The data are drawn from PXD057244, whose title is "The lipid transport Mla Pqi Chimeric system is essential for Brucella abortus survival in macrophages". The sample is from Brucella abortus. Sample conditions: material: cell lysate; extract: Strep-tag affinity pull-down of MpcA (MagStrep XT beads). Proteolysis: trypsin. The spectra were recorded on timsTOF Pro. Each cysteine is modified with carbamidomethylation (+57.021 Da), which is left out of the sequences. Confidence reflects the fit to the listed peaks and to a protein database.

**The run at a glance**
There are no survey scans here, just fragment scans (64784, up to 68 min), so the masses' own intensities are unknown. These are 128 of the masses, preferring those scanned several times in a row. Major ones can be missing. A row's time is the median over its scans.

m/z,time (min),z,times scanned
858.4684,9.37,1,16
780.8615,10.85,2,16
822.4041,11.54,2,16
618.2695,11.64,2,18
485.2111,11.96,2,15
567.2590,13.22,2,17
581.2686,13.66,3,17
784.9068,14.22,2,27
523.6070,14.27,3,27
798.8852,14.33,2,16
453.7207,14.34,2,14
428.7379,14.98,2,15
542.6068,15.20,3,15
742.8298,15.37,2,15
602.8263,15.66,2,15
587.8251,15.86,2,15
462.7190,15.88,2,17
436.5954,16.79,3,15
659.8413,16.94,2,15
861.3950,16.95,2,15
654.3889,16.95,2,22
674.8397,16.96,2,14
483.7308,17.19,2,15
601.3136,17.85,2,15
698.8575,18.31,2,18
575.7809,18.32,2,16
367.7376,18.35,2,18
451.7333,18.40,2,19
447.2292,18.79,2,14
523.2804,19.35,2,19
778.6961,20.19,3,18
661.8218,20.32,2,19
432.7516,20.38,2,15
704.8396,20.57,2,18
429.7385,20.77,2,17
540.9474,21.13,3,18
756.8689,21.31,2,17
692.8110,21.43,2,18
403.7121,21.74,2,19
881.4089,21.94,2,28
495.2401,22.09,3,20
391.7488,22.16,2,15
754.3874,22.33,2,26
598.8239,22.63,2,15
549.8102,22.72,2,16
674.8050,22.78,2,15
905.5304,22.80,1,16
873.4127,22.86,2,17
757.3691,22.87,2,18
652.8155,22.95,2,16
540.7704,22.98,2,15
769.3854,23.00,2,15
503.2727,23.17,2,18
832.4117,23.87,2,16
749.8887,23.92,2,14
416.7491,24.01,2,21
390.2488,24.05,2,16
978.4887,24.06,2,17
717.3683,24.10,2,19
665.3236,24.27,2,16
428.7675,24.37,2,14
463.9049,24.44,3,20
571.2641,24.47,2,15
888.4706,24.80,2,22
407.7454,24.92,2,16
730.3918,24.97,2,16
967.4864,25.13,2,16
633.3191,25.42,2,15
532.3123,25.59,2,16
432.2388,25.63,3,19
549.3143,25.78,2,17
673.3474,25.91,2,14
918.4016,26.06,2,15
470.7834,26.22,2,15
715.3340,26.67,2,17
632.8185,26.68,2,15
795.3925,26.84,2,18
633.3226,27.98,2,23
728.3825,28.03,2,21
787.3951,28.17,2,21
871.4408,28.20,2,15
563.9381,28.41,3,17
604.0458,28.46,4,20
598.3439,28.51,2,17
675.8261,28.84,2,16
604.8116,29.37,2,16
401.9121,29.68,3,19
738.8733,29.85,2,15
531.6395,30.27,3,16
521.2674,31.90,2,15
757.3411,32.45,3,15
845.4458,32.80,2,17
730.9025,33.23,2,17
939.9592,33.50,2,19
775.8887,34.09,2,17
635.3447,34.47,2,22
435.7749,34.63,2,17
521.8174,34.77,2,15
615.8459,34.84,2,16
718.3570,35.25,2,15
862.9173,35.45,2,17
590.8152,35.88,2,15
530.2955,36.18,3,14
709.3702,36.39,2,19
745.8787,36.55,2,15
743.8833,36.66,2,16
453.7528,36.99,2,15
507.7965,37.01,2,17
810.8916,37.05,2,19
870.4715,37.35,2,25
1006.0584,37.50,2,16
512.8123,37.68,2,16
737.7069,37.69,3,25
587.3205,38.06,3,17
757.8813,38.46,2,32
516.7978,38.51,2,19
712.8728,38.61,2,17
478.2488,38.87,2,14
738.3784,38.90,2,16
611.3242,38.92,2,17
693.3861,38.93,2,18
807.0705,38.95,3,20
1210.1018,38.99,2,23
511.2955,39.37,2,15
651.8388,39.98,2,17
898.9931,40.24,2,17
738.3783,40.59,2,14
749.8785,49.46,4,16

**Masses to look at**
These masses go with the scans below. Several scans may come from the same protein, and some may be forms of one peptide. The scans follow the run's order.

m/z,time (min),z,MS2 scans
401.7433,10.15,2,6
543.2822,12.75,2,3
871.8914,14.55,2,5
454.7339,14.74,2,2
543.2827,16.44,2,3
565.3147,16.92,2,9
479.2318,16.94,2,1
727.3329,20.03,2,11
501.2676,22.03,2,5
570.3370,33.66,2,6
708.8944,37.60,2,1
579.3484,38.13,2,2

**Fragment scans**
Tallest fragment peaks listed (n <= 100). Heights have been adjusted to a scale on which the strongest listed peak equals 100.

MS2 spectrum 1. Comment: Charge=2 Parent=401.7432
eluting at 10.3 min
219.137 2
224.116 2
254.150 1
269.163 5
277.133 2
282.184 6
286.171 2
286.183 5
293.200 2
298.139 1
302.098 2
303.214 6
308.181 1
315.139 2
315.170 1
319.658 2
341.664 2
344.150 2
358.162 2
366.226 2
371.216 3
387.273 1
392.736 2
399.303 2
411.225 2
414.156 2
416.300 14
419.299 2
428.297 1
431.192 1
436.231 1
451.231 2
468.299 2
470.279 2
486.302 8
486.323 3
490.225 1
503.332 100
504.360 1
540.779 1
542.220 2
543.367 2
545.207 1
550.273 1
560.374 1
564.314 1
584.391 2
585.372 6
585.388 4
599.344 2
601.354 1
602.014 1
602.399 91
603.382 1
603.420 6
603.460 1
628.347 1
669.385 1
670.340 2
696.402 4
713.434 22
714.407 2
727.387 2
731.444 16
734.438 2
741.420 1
Fragment annotation:
303.214  y(2)
366.226  y(6)(2+)
392.736  prec-18(2+)
416.300  y(3)
486.302  y(4)-17
503.332  y(4)
584.391  y(5)-18
585.372  y(5)-17
602.399  y(5)
713.434  y(6)-18
731.444  y(6)
Match: AEVSLKR (99%)
Source protein: Uroporphyrin-III C-methyltransferase (BruAb2_0745, Q577N7)

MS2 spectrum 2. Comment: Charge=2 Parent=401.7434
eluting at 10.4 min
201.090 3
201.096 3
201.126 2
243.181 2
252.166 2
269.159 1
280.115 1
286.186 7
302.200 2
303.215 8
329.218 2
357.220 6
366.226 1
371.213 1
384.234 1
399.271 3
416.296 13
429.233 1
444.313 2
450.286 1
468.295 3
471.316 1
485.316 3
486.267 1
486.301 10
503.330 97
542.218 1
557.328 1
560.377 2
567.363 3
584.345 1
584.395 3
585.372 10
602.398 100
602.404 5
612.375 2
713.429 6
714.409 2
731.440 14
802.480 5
Same precursor as scan 1 and at about the same time. Recurring here: that scan's y(2), y(3), y(4), y(5), y(6) and y(6)(2+).
Fragment annotation:
201.090  b(2)
252.166  y(4)(2+)
286.186  y(2)-17
303.215  y(2)
329.218  int(SLK)
357.220  y(6)-18(2+)
366.226  y(6)(2+)
399.271  y(3)-17
416.296  y(3)
429.233  int(EVSL)
485.316  y(4)-18
486.301  y(4)-17
503.330  y(4)
584.395  y(5)-18
585.372  y(5)-17
602.398  y(5)
713.429  y(6)-18
714.409  y(6)-17
731.440  y(6)
802.480  prec
Match: AEVSLKR (99%)
Source protein: Uroporphyrin-III C-methyltransferase (BruAb2_0745, Q577N7)

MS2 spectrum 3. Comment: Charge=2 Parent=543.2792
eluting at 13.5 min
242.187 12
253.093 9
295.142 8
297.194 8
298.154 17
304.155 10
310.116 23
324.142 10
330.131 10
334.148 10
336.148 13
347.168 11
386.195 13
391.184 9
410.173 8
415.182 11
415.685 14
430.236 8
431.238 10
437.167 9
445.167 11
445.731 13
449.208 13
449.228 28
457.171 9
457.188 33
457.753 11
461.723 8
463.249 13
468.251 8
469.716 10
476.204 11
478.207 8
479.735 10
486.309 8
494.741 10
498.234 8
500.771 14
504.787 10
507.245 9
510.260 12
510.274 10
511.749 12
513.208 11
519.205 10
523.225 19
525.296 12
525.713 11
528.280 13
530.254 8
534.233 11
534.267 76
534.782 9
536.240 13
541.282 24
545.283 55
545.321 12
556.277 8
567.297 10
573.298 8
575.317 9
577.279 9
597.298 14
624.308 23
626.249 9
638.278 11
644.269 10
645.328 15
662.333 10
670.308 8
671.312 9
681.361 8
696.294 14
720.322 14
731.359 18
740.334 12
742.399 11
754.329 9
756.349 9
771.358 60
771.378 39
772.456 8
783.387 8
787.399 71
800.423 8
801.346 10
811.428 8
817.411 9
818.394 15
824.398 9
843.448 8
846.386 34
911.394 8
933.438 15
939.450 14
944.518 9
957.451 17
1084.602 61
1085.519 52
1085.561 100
Fragment annotation:
297.194  y(3)-18
298.154  b(2)-17
386.195  y(7)(2+)
430.236  y(4)
461.723  b(8)-17(2+)
534.267  prec-18(2+)
567.297  y(5)
624.308  y(6)
754.329  b(6)-17
771.358  b(6)
771.378  y(7)
939.450  b(8)
957.451  y(8)
1085.561  prec
Match: KWFGHDPAK (99%)
Source protein: Uroporphyrin-III C-methyltransferase (BruAb2_0745, Q577N7)

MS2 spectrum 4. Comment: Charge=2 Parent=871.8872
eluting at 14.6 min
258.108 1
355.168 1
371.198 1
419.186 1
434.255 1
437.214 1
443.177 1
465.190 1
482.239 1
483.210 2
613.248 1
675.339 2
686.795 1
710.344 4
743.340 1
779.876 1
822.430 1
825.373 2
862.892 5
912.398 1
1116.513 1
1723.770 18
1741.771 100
Fragment annotation: nothing assigned
Match: no reliable match

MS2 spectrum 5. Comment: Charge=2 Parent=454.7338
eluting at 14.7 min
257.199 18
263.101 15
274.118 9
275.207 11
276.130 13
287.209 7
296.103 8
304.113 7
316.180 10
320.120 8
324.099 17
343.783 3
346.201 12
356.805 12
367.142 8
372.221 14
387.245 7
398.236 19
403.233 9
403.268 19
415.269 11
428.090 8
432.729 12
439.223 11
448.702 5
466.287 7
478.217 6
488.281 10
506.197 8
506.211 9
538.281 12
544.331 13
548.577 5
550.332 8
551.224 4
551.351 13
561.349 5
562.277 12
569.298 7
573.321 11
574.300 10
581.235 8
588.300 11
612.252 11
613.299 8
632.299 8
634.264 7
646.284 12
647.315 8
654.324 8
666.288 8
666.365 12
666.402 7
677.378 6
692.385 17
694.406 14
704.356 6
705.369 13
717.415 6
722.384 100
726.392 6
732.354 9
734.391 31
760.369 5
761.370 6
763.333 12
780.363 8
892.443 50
Fragment annotation:
257.199  y(2)-18
275.207  y(2)
403.268  y(3)
506.197  b(4)
550.332  y(4)
634.264  b(5)
705.369  y(6)-17
722.384  y(6)
Match: WGDFQKK (95%)
Source protein: Uroporphyrin-III C-methyltransferase (BruAb2_0745, Q577N7)

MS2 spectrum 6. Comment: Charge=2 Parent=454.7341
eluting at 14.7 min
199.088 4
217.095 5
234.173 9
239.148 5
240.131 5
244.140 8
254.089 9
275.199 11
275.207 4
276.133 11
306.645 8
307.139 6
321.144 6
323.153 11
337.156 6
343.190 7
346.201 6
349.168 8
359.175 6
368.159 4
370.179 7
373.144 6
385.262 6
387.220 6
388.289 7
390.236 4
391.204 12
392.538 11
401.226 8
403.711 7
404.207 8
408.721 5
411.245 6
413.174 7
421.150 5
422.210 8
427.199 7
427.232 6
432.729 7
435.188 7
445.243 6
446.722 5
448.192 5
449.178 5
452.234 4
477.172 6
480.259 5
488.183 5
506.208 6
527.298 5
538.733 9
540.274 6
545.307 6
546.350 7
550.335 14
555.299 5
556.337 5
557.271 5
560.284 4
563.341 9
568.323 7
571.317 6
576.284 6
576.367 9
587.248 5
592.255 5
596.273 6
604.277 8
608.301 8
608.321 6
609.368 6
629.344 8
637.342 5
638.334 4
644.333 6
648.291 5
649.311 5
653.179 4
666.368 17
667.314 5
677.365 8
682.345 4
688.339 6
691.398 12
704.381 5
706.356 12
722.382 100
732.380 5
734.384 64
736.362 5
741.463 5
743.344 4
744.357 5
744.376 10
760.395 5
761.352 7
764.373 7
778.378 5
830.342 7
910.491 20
The same precursor as scan 5 and at about the same time. Shared peaks include that scan's b(4), y(2), y(4) and y(6).
Fragment annotation:
275.207  y(2)
506.208  b(4)
550.335  y(4)
704.381  y(6)-18
722.382  y(6)
744.357  b(6)-18
Match: WGDFQKK (90%)
Source protein: Uroporphyrin-III C-methyltransferase (BruAb2_0745, Q577N7)
Another precursor seems to contribute: AFDTSLKK, charge 2, m/z 455.26; its peaks: y(3) 388.289, b(4) 435.188, y(5) 576.367, y(6) 691.398

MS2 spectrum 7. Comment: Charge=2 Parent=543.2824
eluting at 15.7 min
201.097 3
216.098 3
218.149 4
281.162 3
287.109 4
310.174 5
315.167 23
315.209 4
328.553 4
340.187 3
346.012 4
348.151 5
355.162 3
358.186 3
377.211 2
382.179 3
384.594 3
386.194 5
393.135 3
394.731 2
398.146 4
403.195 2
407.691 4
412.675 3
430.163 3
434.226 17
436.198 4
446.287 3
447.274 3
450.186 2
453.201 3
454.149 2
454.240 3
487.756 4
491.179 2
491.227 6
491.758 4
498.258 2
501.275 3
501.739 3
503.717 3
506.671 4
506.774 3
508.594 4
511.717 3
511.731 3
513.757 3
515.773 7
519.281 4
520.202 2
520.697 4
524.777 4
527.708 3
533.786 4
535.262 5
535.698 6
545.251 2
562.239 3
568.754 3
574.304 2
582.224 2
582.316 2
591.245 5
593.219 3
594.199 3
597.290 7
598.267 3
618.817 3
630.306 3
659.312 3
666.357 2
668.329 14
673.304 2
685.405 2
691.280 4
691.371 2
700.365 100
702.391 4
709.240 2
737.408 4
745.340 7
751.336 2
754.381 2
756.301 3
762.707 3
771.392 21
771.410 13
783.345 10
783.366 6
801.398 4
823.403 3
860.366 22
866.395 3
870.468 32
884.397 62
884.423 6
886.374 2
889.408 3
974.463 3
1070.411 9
Fragment annotation:
315.209  y(3)
386.194  b(6)(2+)
501.275  b(4)-18
519.281  b(4)
771.392  y(7)
Match: KWFGHDPAK (90%)
Source protein: Uroporphyrin-III C-methyltransferase (BruAb2_0745, Q577N7)

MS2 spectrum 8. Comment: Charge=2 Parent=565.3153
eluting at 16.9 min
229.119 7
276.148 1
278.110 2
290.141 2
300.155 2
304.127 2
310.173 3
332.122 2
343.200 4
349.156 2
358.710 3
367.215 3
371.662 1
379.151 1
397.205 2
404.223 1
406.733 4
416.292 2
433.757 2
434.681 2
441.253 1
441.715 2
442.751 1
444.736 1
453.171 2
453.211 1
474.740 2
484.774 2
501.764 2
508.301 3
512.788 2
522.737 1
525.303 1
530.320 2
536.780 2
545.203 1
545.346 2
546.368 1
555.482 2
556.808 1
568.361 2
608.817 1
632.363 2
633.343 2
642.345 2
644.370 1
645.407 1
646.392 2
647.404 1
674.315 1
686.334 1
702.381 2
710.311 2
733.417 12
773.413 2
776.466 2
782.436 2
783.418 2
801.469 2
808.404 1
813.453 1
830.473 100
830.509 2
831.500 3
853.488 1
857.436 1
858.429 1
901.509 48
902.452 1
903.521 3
Fragment annotation:
229.119  b(2)
300.155  b(3)
367.215  y(6)(2+)
397.205  b(4)
406.733  y(7)-18(2+)
416.292  y(3)
442.751  y(8)-17(2+)
545.346  y(4)
556.808  prec-17(2+)
646.392  y(5)
733.417  y(6)
813.453  y(7)-17
830.473  y(7)
901.509  y(8)
Match: DIAPSTELRK (99%)
Source protein: Uroporphyrin-III C-methyltransferase (BruAb2_0745, Q577N7)

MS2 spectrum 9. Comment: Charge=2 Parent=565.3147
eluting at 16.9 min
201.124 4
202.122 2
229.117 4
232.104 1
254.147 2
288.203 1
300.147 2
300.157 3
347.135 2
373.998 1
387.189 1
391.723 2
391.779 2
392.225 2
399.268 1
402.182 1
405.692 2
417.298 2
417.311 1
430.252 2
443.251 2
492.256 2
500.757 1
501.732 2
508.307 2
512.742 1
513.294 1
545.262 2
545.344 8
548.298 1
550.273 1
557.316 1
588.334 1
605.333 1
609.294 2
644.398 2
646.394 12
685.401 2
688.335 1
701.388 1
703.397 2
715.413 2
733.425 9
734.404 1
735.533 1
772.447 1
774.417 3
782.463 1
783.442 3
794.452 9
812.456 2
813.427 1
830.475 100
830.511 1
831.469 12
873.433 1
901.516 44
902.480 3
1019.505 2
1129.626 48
The same precursor as scan 8 and at about the same time. The peaks in common include scan 8's b(2), b(3), y(4), y(5), y(6), y(7) and y(8).
Fragment annotation:
201.124  a(2)
229.117  b(2)
300.157  b(3)
399.268  y(3)-17
545.344  y(4)
646.394  y(5)
715.413  y(6)-18
733.425  y(6)
812.456  y(7)-18
830.475  y(7)
901.516  y(8)
1129.626  prec
Match: DIAPSTELRK (99%)
Source protein: Uroporphyrin-III C-methyltransferase (BruAb2_0745, Q577N7)

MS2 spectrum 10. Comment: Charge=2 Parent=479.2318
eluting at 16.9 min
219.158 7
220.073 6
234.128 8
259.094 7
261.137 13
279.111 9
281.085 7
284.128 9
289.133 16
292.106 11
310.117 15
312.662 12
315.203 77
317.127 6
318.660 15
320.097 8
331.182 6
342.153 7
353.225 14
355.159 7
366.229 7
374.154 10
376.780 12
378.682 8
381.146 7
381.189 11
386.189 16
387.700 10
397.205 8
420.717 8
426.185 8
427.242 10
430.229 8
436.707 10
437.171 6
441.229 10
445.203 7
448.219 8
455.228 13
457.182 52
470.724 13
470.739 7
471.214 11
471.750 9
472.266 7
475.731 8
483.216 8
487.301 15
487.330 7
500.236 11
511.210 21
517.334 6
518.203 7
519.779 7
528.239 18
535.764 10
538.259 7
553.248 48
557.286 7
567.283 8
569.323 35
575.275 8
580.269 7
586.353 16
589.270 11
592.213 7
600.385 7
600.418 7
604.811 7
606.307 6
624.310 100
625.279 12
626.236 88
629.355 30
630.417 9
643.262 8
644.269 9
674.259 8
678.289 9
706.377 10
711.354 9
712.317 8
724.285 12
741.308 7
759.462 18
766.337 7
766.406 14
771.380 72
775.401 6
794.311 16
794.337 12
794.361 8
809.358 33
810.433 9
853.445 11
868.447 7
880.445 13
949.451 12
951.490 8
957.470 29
Against scan 3, the neutral mass is about 128.09 Da lighter. Recurring here: scan 3's y(4), y(5), y(6), y(7) and y(7)(2+). Moved by the same mass: that scan's b(6) to 643.262 (b(5) here).
Fragment annotation:
310.117  int(GHD)
312.662  y(6)(2+)
315.203  y(3)
386.189  y(7)(2+)
430.229  y(4)
457.182  int(FGHD)
470.724  prec-17(2+)
500.236  a(4)
528.239  b(4)
567.283  y(5)
606.307  y(6)-18
624.310  y(6)
643.262  b(5)
771.380  y(7)
Match: WFGHDPAK (99%)
Source protein: Uroporphyrin-III C-methyltransferase (BruAb2_0745, Q577N7)

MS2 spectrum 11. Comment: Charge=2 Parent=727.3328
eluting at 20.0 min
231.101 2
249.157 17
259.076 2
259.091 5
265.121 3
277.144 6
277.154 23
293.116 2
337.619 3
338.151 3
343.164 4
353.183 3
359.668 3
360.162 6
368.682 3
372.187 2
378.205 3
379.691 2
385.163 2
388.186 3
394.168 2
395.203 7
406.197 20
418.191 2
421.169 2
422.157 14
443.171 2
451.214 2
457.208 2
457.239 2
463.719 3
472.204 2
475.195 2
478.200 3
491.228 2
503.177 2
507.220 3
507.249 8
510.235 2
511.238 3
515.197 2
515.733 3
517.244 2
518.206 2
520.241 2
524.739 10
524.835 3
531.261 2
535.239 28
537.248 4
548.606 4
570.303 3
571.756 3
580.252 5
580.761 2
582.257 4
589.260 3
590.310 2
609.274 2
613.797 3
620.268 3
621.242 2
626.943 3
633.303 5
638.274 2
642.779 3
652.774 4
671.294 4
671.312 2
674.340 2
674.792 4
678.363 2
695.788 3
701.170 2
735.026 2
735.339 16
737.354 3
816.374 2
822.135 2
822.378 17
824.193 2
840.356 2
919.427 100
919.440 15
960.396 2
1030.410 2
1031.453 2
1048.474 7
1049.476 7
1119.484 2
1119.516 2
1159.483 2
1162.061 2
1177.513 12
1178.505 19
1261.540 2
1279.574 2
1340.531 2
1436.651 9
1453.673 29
Fragment annotation:
249.157  a(2)
259.091  int(EE)
277.154  b(2)
359.668  y(6)-17(2+)
378.205  a(3)
388.186  b(3)-18
395.203  y(3)
406.197  b(3)
422.157  int(YEE)
451.214  y(8)-18(2+)
507.249  a(4)
510.235  y(4)
515.733  y(9)-18(2+)
524.739  y(9)(2+)
535.239  b(4)
580.252  y(10)-18(2+)
589.260  y(10)(2+)
735.339  y(6)
816.374  b(7)
822.378  y(7)
919.427  y(8)
1031.453  y(9)-17
1048.474  y(9)
1049.476  y(9) iso1
1177.513  y(10)
1261.540  b(11)-18
Match: IYEEPSPQDGYR (99%)
Source protein: Uroporphyrin-III C-methyltransferase (BruAb2_0745, Q577N7)

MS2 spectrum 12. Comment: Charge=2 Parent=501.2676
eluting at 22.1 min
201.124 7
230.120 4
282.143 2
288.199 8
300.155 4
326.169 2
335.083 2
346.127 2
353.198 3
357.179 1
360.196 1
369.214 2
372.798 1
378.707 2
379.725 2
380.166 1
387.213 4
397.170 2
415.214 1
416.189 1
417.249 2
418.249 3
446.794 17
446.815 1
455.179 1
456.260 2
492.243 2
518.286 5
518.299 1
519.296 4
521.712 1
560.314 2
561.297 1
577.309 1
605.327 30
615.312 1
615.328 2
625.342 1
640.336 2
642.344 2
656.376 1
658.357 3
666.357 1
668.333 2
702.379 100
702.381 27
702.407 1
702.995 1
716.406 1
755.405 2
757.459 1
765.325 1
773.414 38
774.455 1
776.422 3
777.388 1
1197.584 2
Compared with scan 9, this peptide measures about 128.09 Da lighter. Recurring here: that scan's b(3). Moved by the same mass: scan 9's y(4) to 417.249 (y(3) here), y(5) to 518.299 (y(4) here), y(6) to 605.327 (y(5) here), y(7) to 702.379 (y(6) here), y(8) to 773.414 (y(7) here).
Fragment annotation:
201.124  a(2)
282.143  b(3)-18
288.199  y(2)
300.155  b(3)
357.179  int(APST)
369.214  int(IAPS)
387.213  y(7)(2+)
417.249  y(3)
518.299  y(4)
605.327  y(5)
702.379  y(6)
755.405  y(7)-18
773.414  y(7)
Match: DIAPSTELR (99%)
Source protein: Uroporphyrin-III C-methyltransferase (BruAb2_0745, Q577N7)

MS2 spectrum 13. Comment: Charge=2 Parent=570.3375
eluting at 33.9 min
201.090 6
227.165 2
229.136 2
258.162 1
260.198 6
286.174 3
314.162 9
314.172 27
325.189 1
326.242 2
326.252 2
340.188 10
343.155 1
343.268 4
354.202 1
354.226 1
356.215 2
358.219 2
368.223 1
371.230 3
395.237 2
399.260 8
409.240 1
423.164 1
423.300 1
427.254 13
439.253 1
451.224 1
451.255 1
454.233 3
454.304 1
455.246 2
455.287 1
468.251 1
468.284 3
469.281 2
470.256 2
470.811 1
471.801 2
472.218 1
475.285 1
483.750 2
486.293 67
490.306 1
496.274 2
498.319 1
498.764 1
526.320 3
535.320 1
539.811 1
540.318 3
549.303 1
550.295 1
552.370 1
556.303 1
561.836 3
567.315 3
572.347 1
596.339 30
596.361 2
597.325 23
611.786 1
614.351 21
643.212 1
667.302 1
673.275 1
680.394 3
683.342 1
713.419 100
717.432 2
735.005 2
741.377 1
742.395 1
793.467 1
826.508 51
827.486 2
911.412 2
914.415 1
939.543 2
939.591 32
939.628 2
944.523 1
Fragment annotation: nothing assigned
Match: not identified

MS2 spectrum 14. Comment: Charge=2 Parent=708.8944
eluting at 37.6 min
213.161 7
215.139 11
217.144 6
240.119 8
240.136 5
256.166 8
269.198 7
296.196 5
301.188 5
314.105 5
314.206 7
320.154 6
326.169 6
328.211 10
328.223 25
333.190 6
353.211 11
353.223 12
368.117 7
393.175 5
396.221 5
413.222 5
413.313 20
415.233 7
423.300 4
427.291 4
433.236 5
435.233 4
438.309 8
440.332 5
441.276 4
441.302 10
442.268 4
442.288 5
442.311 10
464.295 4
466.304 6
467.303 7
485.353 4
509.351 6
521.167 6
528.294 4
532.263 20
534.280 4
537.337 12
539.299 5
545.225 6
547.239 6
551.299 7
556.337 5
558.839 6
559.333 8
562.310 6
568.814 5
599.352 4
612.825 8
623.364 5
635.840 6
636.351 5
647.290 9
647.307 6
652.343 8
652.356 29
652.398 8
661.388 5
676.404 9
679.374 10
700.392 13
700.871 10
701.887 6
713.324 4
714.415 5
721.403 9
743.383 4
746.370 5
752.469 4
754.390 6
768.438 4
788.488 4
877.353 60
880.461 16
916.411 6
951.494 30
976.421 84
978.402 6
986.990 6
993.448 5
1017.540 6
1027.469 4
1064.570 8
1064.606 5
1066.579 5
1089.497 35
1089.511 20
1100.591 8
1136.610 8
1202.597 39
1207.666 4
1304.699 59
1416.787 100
Fragment annotation:
353.223  b(4)
438.309  a(5)
464.295  y(4)
466.304  b(5)
537.337  b(6)
652.356  y(14)(2+)
679.374  y(7)
700.392  prec-17(2+)
880.461  y(9)
951.494  y(10)
1064.570  y(11)
1100.591  b(12)
1416.787  prec
Match: LPAALANSGGTFLGK (90%)
Source protein: Alanine racemase (alr, Q2YIU9)
Another precursor seems to contribute: TILIVDDDEDLR, charge 2, m/z 708.86; its peaks: b(2) 215.139, b(3) 328.223, y(7) 877.353, y(8) 976.421, y(9) 1089.511, y(10) 1202.597

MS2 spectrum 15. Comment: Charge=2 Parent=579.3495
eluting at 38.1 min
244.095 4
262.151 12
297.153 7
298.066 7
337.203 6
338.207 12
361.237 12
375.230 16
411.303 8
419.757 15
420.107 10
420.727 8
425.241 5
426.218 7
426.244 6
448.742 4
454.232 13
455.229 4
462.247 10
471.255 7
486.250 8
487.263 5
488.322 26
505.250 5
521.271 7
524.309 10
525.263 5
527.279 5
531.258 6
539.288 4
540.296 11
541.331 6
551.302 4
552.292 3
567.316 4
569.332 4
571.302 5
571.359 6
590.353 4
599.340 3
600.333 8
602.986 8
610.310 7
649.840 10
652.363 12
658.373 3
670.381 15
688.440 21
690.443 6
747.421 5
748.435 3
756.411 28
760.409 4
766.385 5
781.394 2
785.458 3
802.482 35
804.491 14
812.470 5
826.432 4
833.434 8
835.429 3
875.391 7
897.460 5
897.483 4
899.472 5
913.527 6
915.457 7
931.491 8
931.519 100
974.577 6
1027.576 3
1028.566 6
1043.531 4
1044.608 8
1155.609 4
Fragment annotation:
244.095  int(EN)
262.151  y(2)
338.207  b(3)-18
488.322  y(4)
569.332  b(5)
571.359  y(5)-18
652.363  b(6)-18
670.381  b(6)
688.440  y(6)
785.458  y(7)-17
802.482  y(7)
931.519  y(8)
1027.576  y(9)-17
1044.608  y(9)
Match: LLENVTLLSR (99%)
Source protein: Alanine racemase (alr, Q2YIU9)

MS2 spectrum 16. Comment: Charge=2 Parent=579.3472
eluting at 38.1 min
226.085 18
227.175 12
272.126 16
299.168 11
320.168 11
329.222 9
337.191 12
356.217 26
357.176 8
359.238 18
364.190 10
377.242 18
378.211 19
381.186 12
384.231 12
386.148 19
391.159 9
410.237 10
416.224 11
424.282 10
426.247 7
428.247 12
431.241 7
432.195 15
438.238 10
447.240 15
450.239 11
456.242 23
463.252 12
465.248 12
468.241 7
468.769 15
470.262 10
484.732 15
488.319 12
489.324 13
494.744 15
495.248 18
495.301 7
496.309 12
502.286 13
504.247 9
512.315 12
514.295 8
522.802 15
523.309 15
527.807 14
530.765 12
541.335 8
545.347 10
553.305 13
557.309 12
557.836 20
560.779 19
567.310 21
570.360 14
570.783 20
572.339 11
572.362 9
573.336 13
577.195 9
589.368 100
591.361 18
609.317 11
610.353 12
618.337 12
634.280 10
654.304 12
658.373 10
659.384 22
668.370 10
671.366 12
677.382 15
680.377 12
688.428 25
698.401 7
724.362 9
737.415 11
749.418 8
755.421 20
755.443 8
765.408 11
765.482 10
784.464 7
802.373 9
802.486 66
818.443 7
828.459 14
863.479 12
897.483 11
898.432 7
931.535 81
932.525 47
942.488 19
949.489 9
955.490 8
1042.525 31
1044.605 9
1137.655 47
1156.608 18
Same precursor as scan 15 and at about the same time. Shared peaks include that scan's y(4), y(6), y(7), y(8) and y(9).
Fragment annotation:
227.175  b(2)
356.217  b(3)
357.176  int(LEN)
428.247  int(NVTL)
456.242  int(LENV)
470.262  b(4)
488.319  y(4)
514.295  y(9)-17(2+)
522.802  y(9)(2+)
572.339  y(5)-17
589.368  y(5)
688.428  y(6)
784.464  y(7)-18
802.486  y(7)
931.535  y(8)
1044.605  y(9)
Match: LLENVTLLSR (99%)
Source protein: Alanine racemase (alr, Q2YIU9)

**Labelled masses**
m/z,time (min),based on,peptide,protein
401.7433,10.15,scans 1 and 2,AEVSLKR,Uroporphyrin-III C-methyltransferase (Q577N7)
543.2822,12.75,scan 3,KWFGHDPAK,Uroporphyrin-III C-methyltransferase (Q577N7)
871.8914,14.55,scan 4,unknown,-
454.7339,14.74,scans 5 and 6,WGDFQKK,Uroporphyrin-III C-methyltransferase (Q577N7)
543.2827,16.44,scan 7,KWFGHDPAK,Uroporphyrin-III C-methyltransferase (Q577N7)
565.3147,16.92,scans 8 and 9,DIAPSTELRK,Uroporphyrin-III C-methyltransferase (Q577N7)
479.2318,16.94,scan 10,WFGHDPAK,Uroporphyrin-III C-methyltransferase (Q577N7)
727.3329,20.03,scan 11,IYEEPSPQDGYR,Uroporphyrin-III C-methyltransferase (Q577N7)
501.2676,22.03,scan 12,DIAPSTELR,Uroporphyrin-III C-methyltransferase (Q577N7)
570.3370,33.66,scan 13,unknown,-
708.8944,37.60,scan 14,LPAALANSGGTFLGK,alr
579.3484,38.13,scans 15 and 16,LLENVTLLSR,alr

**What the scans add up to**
- Scans 1, 2, 3, 5, 6, 7, 8, 9, 10, 11 and 12: 7 peptides of Uroporphyrin-III C-methyltransferase (BruAb2_0745, Q577N7). These scans cover residues 2-20 and 44-68 of its 116 residues.
- Scans 14, 15 and 16: 2 peptides of Alanine racemase (alr, Q2YIU9). These scans cover residues 156-165 and 203-217 of its 396 residues.